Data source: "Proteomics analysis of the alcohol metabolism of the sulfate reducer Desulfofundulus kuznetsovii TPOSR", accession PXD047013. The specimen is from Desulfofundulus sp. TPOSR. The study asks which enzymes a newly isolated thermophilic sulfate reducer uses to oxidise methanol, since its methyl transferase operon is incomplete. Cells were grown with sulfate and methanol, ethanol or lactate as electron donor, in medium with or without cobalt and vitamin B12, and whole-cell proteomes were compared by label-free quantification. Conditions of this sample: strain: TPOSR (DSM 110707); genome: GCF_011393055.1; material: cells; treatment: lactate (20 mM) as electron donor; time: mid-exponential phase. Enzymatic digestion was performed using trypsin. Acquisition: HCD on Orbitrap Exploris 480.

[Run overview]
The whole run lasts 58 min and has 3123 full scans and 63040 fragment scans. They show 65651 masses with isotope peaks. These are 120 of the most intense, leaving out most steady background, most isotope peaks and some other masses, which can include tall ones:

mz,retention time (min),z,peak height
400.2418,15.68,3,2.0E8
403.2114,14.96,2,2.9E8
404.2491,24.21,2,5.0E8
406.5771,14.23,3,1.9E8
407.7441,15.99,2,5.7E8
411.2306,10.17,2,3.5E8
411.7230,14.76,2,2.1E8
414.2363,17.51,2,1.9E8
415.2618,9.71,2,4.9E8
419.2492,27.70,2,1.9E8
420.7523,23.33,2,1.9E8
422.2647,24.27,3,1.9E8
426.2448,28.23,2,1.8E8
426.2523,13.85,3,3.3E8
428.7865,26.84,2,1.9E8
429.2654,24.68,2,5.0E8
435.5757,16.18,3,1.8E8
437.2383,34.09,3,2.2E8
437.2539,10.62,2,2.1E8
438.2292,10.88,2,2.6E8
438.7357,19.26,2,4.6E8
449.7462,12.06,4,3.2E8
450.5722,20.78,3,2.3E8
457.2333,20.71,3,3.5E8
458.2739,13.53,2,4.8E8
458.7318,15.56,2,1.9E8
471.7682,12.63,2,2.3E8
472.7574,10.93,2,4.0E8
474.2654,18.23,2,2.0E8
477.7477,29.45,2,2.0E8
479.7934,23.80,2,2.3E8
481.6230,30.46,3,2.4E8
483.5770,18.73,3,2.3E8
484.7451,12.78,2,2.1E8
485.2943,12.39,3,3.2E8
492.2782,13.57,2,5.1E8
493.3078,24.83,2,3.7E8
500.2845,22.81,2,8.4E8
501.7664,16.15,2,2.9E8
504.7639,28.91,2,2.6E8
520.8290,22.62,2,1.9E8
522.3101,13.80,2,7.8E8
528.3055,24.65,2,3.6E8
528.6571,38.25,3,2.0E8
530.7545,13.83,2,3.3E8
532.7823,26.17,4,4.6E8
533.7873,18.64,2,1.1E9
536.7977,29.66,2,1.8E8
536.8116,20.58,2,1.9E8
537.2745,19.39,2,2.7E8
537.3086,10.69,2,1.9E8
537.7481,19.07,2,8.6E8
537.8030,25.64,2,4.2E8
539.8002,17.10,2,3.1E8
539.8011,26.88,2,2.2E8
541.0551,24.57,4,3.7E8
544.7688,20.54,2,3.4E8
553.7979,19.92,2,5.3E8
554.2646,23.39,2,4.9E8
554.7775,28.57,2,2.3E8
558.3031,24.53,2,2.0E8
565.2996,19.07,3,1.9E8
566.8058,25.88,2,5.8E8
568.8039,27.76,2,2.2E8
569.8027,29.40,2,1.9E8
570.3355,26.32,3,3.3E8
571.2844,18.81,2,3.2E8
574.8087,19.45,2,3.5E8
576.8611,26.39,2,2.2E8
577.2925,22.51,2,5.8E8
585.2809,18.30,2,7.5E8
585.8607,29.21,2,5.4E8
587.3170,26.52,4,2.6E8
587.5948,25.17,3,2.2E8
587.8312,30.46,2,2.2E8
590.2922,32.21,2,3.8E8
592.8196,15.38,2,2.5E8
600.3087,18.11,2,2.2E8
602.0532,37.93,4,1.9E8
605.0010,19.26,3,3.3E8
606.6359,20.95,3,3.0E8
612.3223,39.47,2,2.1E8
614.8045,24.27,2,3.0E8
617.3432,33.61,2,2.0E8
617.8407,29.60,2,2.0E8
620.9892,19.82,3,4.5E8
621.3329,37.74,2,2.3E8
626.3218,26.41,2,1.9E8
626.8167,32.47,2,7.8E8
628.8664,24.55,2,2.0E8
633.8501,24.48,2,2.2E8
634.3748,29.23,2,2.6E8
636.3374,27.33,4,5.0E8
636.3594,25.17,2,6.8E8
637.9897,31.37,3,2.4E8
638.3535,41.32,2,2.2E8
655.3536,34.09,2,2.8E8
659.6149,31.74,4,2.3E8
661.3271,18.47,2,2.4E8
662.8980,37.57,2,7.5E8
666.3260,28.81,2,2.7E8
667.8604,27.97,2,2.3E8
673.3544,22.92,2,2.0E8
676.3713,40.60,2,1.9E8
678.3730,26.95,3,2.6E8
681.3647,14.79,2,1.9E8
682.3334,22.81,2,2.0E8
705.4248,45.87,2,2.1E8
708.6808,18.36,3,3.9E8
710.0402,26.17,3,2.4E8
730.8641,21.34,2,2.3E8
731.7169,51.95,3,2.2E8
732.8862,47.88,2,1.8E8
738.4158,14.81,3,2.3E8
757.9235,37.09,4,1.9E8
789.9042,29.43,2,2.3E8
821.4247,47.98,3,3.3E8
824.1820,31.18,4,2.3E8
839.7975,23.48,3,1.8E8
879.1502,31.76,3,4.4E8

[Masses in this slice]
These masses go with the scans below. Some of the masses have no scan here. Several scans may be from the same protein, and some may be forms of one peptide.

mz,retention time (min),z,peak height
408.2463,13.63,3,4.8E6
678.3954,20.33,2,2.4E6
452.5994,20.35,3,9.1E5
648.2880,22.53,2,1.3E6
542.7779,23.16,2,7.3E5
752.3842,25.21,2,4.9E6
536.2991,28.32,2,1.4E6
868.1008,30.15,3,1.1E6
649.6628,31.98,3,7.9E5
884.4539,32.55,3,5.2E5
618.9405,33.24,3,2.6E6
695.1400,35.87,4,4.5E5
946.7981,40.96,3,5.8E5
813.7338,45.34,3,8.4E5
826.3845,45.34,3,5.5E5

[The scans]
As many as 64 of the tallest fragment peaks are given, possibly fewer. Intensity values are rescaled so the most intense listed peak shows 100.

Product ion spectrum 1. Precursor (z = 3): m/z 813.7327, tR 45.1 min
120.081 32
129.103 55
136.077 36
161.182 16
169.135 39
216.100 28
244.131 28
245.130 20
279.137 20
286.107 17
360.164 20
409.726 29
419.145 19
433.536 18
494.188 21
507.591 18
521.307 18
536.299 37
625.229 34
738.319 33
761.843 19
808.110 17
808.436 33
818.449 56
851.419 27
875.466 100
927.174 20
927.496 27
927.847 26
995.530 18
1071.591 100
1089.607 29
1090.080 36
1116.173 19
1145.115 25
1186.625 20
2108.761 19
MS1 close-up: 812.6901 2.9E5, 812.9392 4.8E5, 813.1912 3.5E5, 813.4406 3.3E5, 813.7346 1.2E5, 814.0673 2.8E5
Candidates:
1. NTYDMIIVDSTDPVGPAEGLFGK - good, 90%
From: Polyamine aminopropyltransferase (speE, A0A1M6L4E5, Desulfofundulus thermosubterraneus)
Matched peaks:
y5+	521.31
y8+	818.45
y8++	409.73
y9+	875.47
y11+	1071.59
y11++	536.30
y12+	1186.63
b2+	216.10
b4+	494.19
b5+	625.23
b6+	738.32
y1-H2O+	129.10
int DSTD	419.15
Imm-F	120.08
Imm-Y	136.08

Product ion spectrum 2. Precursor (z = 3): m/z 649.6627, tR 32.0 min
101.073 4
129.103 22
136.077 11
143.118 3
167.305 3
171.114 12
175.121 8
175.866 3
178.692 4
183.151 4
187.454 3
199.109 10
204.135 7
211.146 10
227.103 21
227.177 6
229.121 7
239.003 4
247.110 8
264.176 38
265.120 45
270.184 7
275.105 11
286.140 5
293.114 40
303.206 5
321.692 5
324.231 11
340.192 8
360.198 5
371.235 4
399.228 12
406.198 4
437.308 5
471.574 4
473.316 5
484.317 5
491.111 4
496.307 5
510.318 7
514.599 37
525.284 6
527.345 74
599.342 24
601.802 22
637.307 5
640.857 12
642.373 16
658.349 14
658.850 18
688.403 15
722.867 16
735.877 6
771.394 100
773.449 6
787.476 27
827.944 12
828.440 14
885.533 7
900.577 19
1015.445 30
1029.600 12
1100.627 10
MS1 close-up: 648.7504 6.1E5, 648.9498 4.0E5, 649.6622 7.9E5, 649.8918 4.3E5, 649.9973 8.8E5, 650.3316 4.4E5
Candidates:
1. EYLPEISC(+71.04)ALDDPRVR - firm, 99%
From: Polyamine aminopropyltransferase (speE, A0A1M6L4E5, Desulfofundulus thermosubterraneus)
Matched peaks:
y1+	175.12
y4+	527.35
y4++	264.18
y5+	642.37
y5++	321.69
y10++	601.80
y11++	658.35
y12++	722.87
y13++	771.39
y13+++	514.60
y14++	827.94
b2+	293.11
b3+	406.20
y4-NH3+	510.32
b2-H2O+	275.11
a2+	265.12
int LP-CO	183.15
int PE-CO	199.11
int LP	211.15
int PE	227.10
int LD	229.12
int LPE	340.19
Imm-Y	136.08
y11++ iso1	658.85
y14++ iso1	828.44
Probably co-isolated: LGVEIVTNAVVGK, charge 2, m/z 649.89; its peaks: b2+ 171.11, y2+ 204.14, b3+ 270.18, y3+ 303.21, b4+ 399.23, y7+ 688.40, y8+ 787.48, y10+ 1029.60

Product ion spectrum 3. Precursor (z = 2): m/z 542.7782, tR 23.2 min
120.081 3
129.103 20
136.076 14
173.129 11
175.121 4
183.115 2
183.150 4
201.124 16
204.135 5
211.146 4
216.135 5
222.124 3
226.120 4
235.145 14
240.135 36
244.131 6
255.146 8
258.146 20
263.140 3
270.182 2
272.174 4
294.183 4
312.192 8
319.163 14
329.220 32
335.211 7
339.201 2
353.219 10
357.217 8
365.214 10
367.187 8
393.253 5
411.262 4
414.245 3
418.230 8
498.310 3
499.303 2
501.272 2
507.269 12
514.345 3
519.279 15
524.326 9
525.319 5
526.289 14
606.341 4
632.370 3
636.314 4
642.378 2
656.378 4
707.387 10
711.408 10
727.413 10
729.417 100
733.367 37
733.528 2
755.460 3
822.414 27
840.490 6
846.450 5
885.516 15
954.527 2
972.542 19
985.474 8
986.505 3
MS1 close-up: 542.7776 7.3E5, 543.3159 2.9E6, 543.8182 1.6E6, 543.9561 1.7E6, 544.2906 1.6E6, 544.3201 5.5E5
Candidates:
1. VYDTVQFGR - good, 90%
From: Polyamine aminopropyltransferase (speE, A0A1M6L4E5, Desulfofundulus thermosubterraneus)
Matched peaks:
y1+	175.12
y4+	507.27
y5+	606.34
y6+	707.39
y7+	822.41
y8+	985.47
b2+	263.14
a2+	235.15
Imm-F	120.08
Imm-Y	136.08

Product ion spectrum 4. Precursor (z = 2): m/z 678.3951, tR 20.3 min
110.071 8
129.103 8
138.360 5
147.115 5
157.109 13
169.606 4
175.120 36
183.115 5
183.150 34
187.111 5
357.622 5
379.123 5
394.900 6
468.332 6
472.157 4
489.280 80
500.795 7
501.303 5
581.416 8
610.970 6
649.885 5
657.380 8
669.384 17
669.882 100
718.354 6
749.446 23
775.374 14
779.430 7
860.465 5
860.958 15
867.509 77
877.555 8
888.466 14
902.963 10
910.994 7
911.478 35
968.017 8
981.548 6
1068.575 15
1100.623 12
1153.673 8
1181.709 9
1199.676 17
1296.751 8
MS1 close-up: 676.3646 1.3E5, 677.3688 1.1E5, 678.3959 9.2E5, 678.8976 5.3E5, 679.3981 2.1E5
Candidates:
1. RVLVIGGGDGGSIR - firm, 99%
From: Polyamine aminopropyltransferase (speE, A0A1M6L4E5, Desulfofundulus thermosubterraneus)
Matched peaks:
y1+	175.12
y5+	489.28
y8+	718.35
y9+	775.37
y10+	888.47
y12+	1100.62
y13+	1199.68
b4+	468.33
b5+	581.42
b9+	867.51
b11+	981.55
b12+	1068.58
y1-H2O+	157.11
p-H2O++	669.38
p-NH3++	669.88

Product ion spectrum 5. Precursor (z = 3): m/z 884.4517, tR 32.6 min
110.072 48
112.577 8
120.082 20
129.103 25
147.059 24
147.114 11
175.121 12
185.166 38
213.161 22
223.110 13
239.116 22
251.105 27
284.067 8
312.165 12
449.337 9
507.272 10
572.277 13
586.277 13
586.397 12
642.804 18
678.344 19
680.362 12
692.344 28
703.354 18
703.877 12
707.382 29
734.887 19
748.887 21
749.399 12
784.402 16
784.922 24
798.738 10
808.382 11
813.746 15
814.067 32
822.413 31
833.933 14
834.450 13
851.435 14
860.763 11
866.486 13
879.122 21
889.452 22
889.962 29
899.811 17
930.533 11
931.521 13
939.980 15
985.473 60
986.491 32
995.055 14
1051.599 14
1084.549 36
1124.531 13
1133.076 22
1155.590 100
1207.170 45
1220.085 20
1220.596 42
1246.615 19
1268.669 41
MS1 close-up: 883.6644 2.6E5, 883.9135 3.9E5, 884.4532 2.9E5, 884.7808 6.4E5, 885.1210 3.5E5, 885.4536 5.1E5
Against scan 3, the neutral mass is about 1566.79 Da heavier. Recurring here: that scan's y1+, y4+, y6+, y7+ and y8+.
Candidates:
1. VLC(+71.04)EEKTPFQHLAVYDTVQFGR - firm, 99%
From: Polyamine aminopropyltransferase (speE, A0A1M6L4E5, Desulfofundulus thermosubterraneus)
Matched peaks:
y1+	175.12
y4+	507.27
y6+	707.38
y7+	822.41
y8+	985.47
y9+	1084.55
y10+	1155.59
y11+	1268.67
y12++	703.35
y15++	889.45
y16++	939.98
y19++	1133.08
y20++	1220.09
b2+	213.16
b10+	1246.62
b11++	692.34
b12++	748.89
b13++	784.40
b14++	833.93
a2+	185.17
Imm-H	110.07
Imm-F	120.08
y15++ iso1	889.96
y20++ iso1	1220.60

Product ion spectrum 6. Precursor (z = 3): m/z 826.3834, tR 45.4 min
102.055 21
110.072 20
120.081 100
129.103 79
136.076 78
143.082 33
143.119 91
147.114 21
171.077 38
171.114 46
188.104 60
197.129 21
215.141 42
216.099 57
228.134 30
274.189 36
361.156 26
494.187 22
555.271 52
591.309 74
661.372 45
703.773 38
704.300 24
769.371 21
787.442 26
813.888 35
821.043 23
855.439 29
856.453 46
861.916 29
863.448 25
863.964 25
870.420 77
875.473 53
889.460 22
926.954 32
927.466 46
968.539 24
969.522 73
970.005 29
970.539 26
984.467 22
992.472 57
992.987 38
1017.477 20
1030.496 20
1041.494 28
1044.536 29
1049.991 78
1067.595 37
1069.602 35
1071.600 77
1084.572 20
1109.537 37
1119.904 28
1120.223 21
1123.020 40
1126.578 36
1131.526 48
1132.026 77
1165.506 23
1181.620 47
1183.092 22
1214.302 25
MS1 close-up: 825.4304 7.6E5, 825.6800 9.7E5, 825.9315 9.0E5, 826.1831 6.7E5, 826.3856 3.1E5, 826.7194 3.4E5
Candidates:
1. NTYDMIIVDSTDPVGPAEGLFGK with a calcium ion in place of two protons (+37.947 Da); the site is not settled - tentative, 40%
From: Polyamine aminopropyltransferase (speE, A0A1M6L4E5, Desulfofundulus thermosubterraneus), if the peptide is right
Matched peaks:
y1+	147.11
y9+	875.47
y11+	1071.60
y16++	813.89
y17++	870.42
y18++	926.95
y19++	992.47
y20++	1049.99
y21++	1131.53
b2+	216.10
b4+	494.19
y1-H2O+	129.10
y17-NH3++	861.92
y20-NH3++	1041.49
y21-NH3++	1123.02
b3-H2O+	361.16
a2+	188.10
Imm-E	102.06
Imm-F	120.08
Imm-Y	136.08
y21++ iso1	1132.03

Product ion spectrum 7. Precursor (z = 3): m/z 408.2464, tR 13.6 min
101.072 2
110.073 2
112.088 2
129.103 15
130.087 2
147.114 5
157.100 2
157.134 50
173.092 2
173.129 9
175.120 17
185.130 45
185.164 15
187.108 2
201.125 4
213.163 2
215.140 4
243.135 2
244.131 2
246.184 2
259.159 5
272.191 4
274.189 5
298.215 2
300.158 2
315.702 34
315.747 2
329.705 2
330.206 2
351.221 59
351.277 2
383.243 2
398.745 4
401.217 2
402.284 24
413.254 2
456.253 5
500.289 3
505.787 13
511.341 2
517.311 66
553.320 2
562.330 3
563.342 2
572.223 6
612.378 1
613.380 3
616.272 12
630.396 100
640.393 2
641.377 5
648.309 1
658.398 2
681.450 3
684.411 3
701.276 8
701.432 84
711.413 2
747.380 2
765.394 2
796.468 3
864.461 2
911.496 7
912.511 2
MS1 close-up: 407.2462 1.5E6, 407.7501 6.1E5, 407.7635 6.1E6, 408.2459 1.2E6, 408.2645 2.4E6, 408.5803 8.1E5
Candidates:
1. VIVDDGIKHVK - good, 90%
From: Polyamine aminopropyltransferase (speE, A0A1M6L4E5, Desulfofundulus thermosubterraneus)
Matched peaks:
y1+	147.11
y2+	246.18
y3+	383.24
y4+	511.34
y6+	681.45
y7+	796.47
y7++	398.75
y8+	911.50
y8++	456.25
y9++	505.79
y10++	562.33
b2+	213.16
y1-H2O+	129.10
y1-NH3+	130.09
y10-H2O++	553.32
a2+	185.16
Imm-H	110.07

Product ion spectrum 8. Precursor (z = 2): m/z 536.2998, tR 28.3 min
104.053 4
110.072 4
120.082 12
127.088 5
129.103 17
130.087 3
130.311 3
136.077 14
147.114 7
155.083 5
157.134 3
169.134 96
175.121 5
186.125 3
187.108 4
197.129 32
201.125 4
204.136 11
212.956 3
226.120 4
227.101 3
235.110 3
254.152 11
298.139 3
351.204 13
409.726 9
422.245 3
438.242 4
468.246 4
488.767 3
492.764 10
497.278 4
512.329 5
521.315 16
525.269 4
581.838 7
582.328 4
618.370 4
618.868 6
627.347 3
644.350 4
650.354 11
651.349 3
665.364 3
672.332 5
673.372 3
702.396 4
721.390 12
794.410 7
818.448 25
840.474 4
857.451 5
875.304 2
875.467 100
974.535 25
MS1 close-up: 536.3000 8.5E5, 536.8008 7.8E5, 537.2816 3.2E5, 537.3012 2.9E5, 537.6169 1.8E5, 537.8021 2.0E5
Relative to scan 1, this peptide measures about 1367.59 Da lighter. The peaks in common include that scan's y5+, y8+, y8++ and y9+.
Candidates:
1. PVGPAEGLFGK - firm, 99%
From: Polyamine aminopropyltransferase (speE, A0A1M6L4E5, Desulfofundulus thermosubterraneus)
Matched peaks:
y1+	147.11
y2+	204.14
y5+	521.32
y6+	650.35
y8+	818.45
y8++	409.73
y9+	875.47
y9++	438.24
y10+	974.54
b2+	197.13
b3+	254.15
b4+	351.20
b5+	422.25
b8+	721.39
y1-H2O+	129.10
y1-NH3+	130.09
y2-H2O+	186.13
y2-NH3+	187.11
y9-H2O+	857.45
a2+	169.13
int GP-CO	127.09
int GP	155.08
int GPA	226.12
int PAE	298.14
int PAEGL	468.25
Imm-F	120.08

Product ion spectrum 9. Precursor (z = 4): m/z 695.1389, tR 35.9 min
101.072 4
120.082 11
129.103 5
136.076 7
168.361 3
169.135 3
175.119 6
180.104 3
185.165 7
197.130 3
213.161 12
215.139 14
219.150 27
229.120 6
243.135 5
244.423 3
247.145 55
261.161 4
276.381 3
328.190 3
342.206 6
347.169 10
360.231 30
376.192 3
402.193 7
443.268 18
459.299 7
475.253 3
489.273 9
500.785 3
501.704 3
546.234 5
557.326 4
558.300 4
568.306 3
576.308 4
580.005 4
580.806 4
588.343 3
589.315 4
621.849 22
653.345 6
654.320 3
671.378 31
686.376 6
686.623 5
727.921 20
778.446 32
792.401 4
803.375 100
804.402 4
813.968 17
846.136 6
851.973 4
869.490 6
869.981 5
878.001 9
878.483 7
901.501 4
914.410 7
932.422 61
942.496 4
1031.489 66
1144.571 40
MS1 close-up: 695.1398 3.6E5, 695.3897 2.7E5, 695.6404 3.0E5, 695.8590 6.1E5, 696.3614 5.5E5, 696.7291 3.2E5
Candidates:
1. EILKHSSVEQATLVEIDERVIAAAR - firm, 99%
From: Polyamine aminopropyltransferase (speE, A0A1M6L4E5, Desulfofundulus thermosubterraneus)
Matched peaks:
y1+	175.12
y8++	443.27
y9++	500.79
y10++	557.33
y11++	621.85
y12++	671.38
y13++	727.92
y14++	778.45
y15++	813.97
y16++	878.00
b2+	243.14
b10++	576.31
y16-NH3++	869.49
b12-H2O++	653.35
a2+	215.14
int LVE	342.21
Imm-Q	101.07

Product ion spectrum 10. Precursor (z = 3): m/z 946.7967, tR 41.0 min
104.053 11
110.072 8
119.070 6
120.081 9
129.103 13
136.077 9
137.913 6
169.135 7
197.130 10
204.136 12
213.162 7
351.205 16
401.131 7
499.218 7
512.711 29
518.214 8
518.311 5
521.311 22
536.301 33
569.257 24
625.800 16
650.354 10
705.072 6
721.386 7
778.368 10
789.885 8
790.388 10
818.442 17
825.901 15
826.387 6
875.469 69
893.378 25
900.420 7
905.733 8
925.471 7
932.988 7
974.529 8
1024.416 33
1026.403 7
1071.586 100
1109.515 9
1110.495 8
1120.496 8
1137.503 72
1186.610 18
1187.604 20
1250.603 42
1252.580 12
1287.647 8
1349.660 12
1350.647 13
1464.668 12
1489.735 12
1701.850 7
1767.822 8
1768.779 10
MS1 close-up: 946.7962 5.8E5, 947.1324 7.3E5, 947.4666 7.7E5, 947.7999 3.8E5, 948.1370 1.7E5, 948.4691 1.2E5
Compared with scan 1, this peptide measures about 399.19 Da heavier. Recurring here: that scan's y5+, y8+, y9+, y11+, y11++ and y12+. Shifted by that mass: scan 1's b4+ to 893.38 (b7+ here), b5+ to 1024.42 (b8+ here), b6+ to 1137.50 (b9+ here).
Candidates:
1. ENRNTYDMIIVDSTDPVGPAEGLFGK - firm, 99%
From: Polyamine aminopropyltransferase (speE, A0A1M6L4E5, Desulfofundulus thermosubterraneus)
Matched peaks:
y2+	204.14
y3+	351.21
y5+	521.31
y6+	650.35
y7+	721.39
y8+	818.44
y9+	875.47
y10+	974.53
y11+	1071.59
y11++	536.30
y12+	1186.61
y13+	1287.65
y15+	1489.74
y17+	1701.85
b7+	893.38
b8+	1024.42
b8++	512.71
b9+	1137.50
b9++	569.26
b10+	1250.60
b10++	625.80
b11+	1349.66
b12+	1464.67
y1-H2O+	129.10
a9+	1109.52
int PV-CO	169.14
int PV	197.13
int IV	213.16
Imm-M	104.05
Imm-F	120.08
Imm-Y	136.08
y12+ iso1	1187.60

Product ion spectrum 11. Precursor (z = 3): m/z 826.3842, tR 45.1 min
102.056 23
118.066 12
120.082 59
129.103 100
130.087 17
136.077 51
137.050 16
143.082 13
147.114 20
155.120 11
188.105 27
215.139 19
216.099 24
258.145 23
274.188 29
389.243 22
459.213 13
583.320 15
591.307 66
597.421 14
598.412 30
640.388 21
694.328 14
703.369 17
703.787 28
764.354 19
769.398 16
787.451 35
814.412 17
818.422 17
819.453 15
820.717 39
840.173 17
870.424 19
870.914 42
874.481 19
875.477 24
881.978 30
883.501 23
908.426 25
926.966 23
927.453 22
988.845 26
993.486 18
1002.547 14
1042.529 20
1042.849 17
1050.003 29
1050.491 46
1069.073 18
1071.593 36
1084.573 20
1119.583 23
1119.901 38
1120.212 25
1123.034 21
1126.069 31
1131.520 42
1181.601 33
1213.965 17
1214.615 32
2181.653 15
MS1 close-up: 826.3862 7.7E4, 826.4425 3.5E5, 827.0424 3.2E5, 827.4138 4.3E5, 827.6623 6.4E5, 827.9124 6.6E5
Candidates:
1. NTYDMIIVDSTDPVGPAEGLFGK + a calcium ion in place of two protons (+37.947 Da) (site open) - tentative, 40%
From: Polyamine aminopropyltransferase (speE, A0A1M6L4E5, Desulfofundulus thermosubterraneus), if the peptide is right
Matched peaks:
y1+	147.11
y9+	875.48
y11+	1071.59
y15++	764.35
y17++	870.42
y18++	926.97
y20++	1050.00
y21++	1131.52
b2+	216.10
y1-H2O+	129.10
y1-NH3+	130.09
y7-H2O+	703.37
y21-NH3++	1123.03
a2+	188.11
p-NH3+++	820.72
Imm-E	102.06
Imm-F	120.08
Imm-Y	136.08

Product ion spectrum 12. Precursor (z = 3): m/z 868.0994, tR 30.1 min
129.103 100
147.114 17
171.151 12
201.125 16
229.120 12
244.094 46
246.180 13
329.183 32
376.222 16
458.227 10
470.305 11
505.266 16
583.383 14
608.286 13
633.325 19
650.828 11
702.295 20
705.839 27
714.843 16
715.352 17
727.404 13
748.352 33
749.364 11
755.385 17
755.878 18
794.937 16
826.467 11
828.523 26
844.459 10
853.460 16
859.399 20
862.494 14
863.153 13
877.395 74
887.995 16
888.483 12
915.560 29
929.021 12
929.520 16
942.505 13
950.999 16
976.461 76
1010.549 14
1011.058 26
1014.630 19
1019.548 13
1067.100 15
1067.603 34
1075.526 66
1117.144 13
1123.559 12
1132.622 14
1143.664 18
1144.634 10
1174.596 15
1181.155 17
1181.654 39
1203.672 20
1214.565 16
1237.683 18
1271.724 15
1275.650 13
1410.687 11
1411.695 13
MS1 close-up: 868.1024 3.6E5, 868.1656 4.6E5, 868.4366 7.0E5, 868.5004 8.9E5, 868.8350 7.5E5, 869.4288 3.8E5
Candidates:
1. AGDITEDPATKDLTVVVEDQETQK - firm, 99%
From: Quinone-modifying oxidoreductase subunit QmoA (SAMN02745219_03059, A0A1M6L541, Desulfofundulus thermosubterraneus)
Matched peaks:
y1+	147.11
y3+	376.22
y4+	505.27
y5+	633.33
y6+	748.35
y7+	877.40
y8+	976.46
y9+	1075.53
y10+	1174.60
y11+	1275.65
y17++	951.00
y20++	1123.56
b3+	244.09
b5+	458.23
b7+	702.30
b12+	1214.57
b14++	714.84
y1-H2O+	129.10
b14-H2O+	1410.69
b14-H2O++	705.84
b15-H2O++	755.39
b15-NH3++	755.88
int TV	201.13
int DI	229.12
b14-H2O+ iso1	1411.70
Probably co-isolated: KIEVIYSGELAKQEVSPITTAVVK, charge 3, m/z 868.17; its peaks: y2+ 246.18, b5+ 583.38, y8+ 828.52, y9+ 915.56, y10+ 1014.63, b9+ 1019.55, y11+ 1143.66, b11+ 1203.67, y12+ 1271.72

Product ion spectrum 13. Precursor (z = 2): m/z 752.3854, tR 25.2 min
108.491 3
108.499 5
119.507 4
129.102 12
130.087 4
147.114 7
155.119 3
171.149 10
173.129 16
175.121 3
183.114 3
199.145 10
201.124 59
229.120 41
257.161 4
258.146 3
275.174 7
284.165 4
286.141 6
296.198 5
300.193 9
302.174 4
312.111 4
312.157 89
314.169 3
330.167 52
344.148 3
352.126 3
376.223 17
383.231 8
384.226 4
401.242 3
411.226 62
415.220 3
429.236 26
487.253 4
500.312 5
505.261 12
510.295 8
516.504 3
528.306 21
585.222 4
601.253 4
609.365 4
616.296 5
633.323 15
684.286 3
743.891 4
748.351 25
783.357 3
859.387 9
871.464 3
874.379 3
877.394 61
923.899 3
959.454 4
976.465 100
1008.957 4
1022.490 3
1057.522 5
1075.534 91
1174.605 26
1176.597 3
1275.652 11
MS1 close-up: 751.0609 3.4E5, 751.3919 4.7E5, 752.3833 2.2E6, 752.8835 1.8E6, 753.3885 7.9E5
Compared with scan 12, this peptide measures about 1098.52 Da lighter. The peaks in common include scan 12's y4+, y5+, y6+, y7+, y8+, y9+, y10+ and y11+.
Candidates:
1. DLTVVVEDQETQK - firm, 99%
From: Quinone-modifying oxidoreductase subunit QmoA (SAMN02745219_03059, A0A1M6L541, Desulfofundulus thermosubterraneus)
Matched peaks:
y1+	147.11
y2+	275.17
y3+	376.22
y4+	505.26
y5+	633.32
y6+	748.35
y7+	877.39
y8+	976.47
y9+	1075.53
y10+	1174.61
y11+	1275.65
b2+	229.12
b3+	330.17
b4+	429.24
b5+	528.31
y1-H2O+	129.10
y1-NH3+	130.09
y2-H2O+	257.16
y2-NH3+	258.15
y4-H2O+	487.25
y5-NH3+	616.30
y7-H2O+	859.39
y9-H2O+	1057.52
b3-H2O+	312.16
b4-H2O+	411.23
b5-H2O+	510.30
b6-H2O+	609.37
a2+	201.12
a3+	302.17
a4+	401.24
a5+	500.31
int VV-CO	171.15
int VV	199.15
int TVV	300.19
int VED	344.15

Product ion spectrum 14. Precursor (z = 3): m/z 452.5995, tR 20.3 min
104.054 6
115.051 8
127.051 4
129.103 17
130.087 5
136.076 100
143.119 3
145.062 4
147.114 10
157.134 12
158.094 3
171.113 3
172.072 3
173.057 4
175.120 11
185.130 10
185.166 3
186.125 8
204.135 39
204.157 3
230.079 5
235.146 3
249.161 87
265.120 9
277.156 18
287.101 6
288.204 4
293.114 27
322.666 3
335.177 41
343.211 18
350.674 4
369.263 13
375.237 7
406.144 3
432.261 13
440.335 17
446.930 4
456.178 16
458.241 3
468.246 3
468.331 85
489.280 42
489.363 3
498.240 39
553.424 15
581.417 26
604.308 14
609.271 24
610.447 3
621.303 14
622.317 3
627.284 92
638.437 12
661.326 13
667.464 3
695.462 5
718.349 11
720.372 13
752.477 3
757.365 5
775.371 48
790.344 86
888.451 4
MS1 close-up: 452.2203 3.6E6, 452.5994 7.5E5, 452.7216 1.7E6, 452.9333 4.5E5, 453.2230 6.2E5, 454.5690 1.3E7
Same neutral mass as scan 4, in a different charge state and at about the same time. Shared peaks include scan 4's b4+, b5+, y1+, y5+, y8+, y9+ and y10+.
Candidates:
1. RVLVIGGGDGGSIR - firm, 99%
From: Polyamine aminopropyltransferase (speE, A0A1M6L4E5, Desulfofundulus thermosubterraneus)
Matched peaks:
y1+	175.12
y2+	288.20
y3+	375.24
y4+	432.26
y5+	489.28
y6+	604.31
y7+	661.33
y8+	718.35
y9+	775.37
y10+	888.45
b3+	369.26
b4+	468.33
b5+	581.42
b6+	638.44
b7+	695.46
b8+	752.48
y1-NH3+	158.09
y8-H2O++	350.67
y9-H2O+	757.37
a4+	440.34
a5+	553.42
a7+	667.46
int GGG	172.07
int GGD	230.08
int GGGD	287.10

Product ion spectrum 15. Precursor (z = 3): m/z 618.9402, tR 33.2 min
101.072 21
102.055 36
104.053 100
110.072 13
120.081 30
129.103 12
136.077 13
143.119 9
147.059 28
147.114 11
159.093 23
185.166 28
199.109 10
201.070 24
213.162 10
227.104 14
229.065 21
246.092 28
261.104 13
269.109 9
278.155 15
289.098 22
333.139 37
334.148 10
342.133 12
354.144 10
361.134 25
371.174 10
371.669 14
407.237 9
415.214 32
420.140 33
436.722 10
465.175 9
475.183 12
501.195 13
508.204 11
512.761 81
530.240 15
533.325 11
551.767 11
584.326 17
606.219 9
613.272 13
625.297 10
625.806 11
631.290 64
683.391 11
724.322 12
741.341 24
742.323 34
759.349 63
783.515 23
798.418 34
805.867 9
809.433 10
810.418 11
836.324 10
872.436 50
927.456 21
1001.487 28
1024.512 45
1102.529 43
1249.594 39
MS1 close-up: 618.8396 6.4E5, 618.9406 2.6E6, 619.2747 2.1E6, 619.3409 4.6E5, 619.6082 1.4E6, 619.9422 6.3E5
Candidates:
1. MNC(+71.04)WFTELQTDHMK - firm, 99%
From: Polyamine aminopropyltransferase (speE, A0A1M6L4E5, Desulfofundulus thermosubterraneus)
Matched peaks:
y1+	147.11
y2+	278.16
y3+	415.21
y4+	530.24
y5+	631.29
y6+	759.35
y7+	872.44
y7++	436.72
y8+	1001.49
y9+	1102.53
y9++	551.77
y10+	1249.59
y10++	625.30
b2+	246.09
b3+	420.14
b4+	606.22
y1-H2O+	129.10
y6-H2O+	741.34
y6-NH3+	742.32
y6-H2O++	371.17
y6-NH3++	371.67
b2-NH3+	229.07
b6-H2O+	836.32
p-NH3+++	613.27
int NC(+71.04)-CO	261.10
int HM	269.11
int NC(+71.04)	289.10
int C(+71.04)W-CO	333.14
int TDH	354.14
int C(+71.04)W	361.13
int C(+71.04)WF	508.20
Imm-Q	101.07
Imm-E	102.06
Imm-M	104.05
Imm-H	110.07
Imm-F	120.08
Imm-W	159.09

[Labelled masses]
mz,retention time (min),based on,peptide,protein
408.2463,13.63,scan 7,VIVDDGIKHVK,speE
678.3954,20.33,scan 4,RVLVIGGGDGGSIR,speE
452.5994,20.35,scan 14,RVLVIGGGDGGSIR,speE
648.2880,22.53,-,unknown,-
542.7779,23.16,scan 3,VYDTVQFGR,speE
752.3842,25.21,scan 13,DLTVVVEDQETQK,Quinone-modifying oxidoreductase subunit QmoA (A0A1M6L541)
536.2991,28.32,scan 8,PVGPAEGLFGK,speE
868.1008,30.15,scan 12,AGDITEDPATKDLTVVVEDQETQK,Quinone-modifying oxidoreductase subunit QmoA (A0A1M6L541)
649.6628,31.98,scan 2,EYLPEISC(+71.04)ALDDPRVR,speE
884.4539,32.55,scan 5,VLC(+71.04)EEKTPFQHLAVYDTVQFGR,speE
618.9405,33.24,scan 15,MNC(+71.04)WFTELQTDHMK,speE
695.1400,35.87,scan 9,EILKHSSVEQATLVEIDERVIAAAR,speE
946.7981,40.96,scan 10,ENRNTYDMIIVDSTDPVGPAEGLFGK,speE
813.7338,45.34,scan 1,NTYDMIIVDSTDPVGPAEGLFGK,speE
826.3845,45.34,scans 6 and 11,NTYDMIIVDSTDPVGPAEGLFGK with a calcium ion in place of two protons (+37.947 Da) (unlocalised) (only a guess),"speE, if the peptide is right"

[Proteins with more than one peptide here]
- Scans 1, 2, 3, 4, 5, 7, 8, 9, 10, 14 and 15: 10 peptides of Polyamine aminopropyltransferase (speE, A0A1M6L4E5, Desulfofundulus thermosubterraneus). These scans cover residues 1-14, 22-43 and 78-169 of its 277 residues. Scans 6 and 11 may belong here too.
- Scans 12 and 13: 2 peptides of Quinone-modifying oxidoreductase subunit QmoA (SAMN02745219_03059, A0A1M6L541, Desulfofundulus thermosubterraneus). These scans cover residues 314-337 of its 413 residues.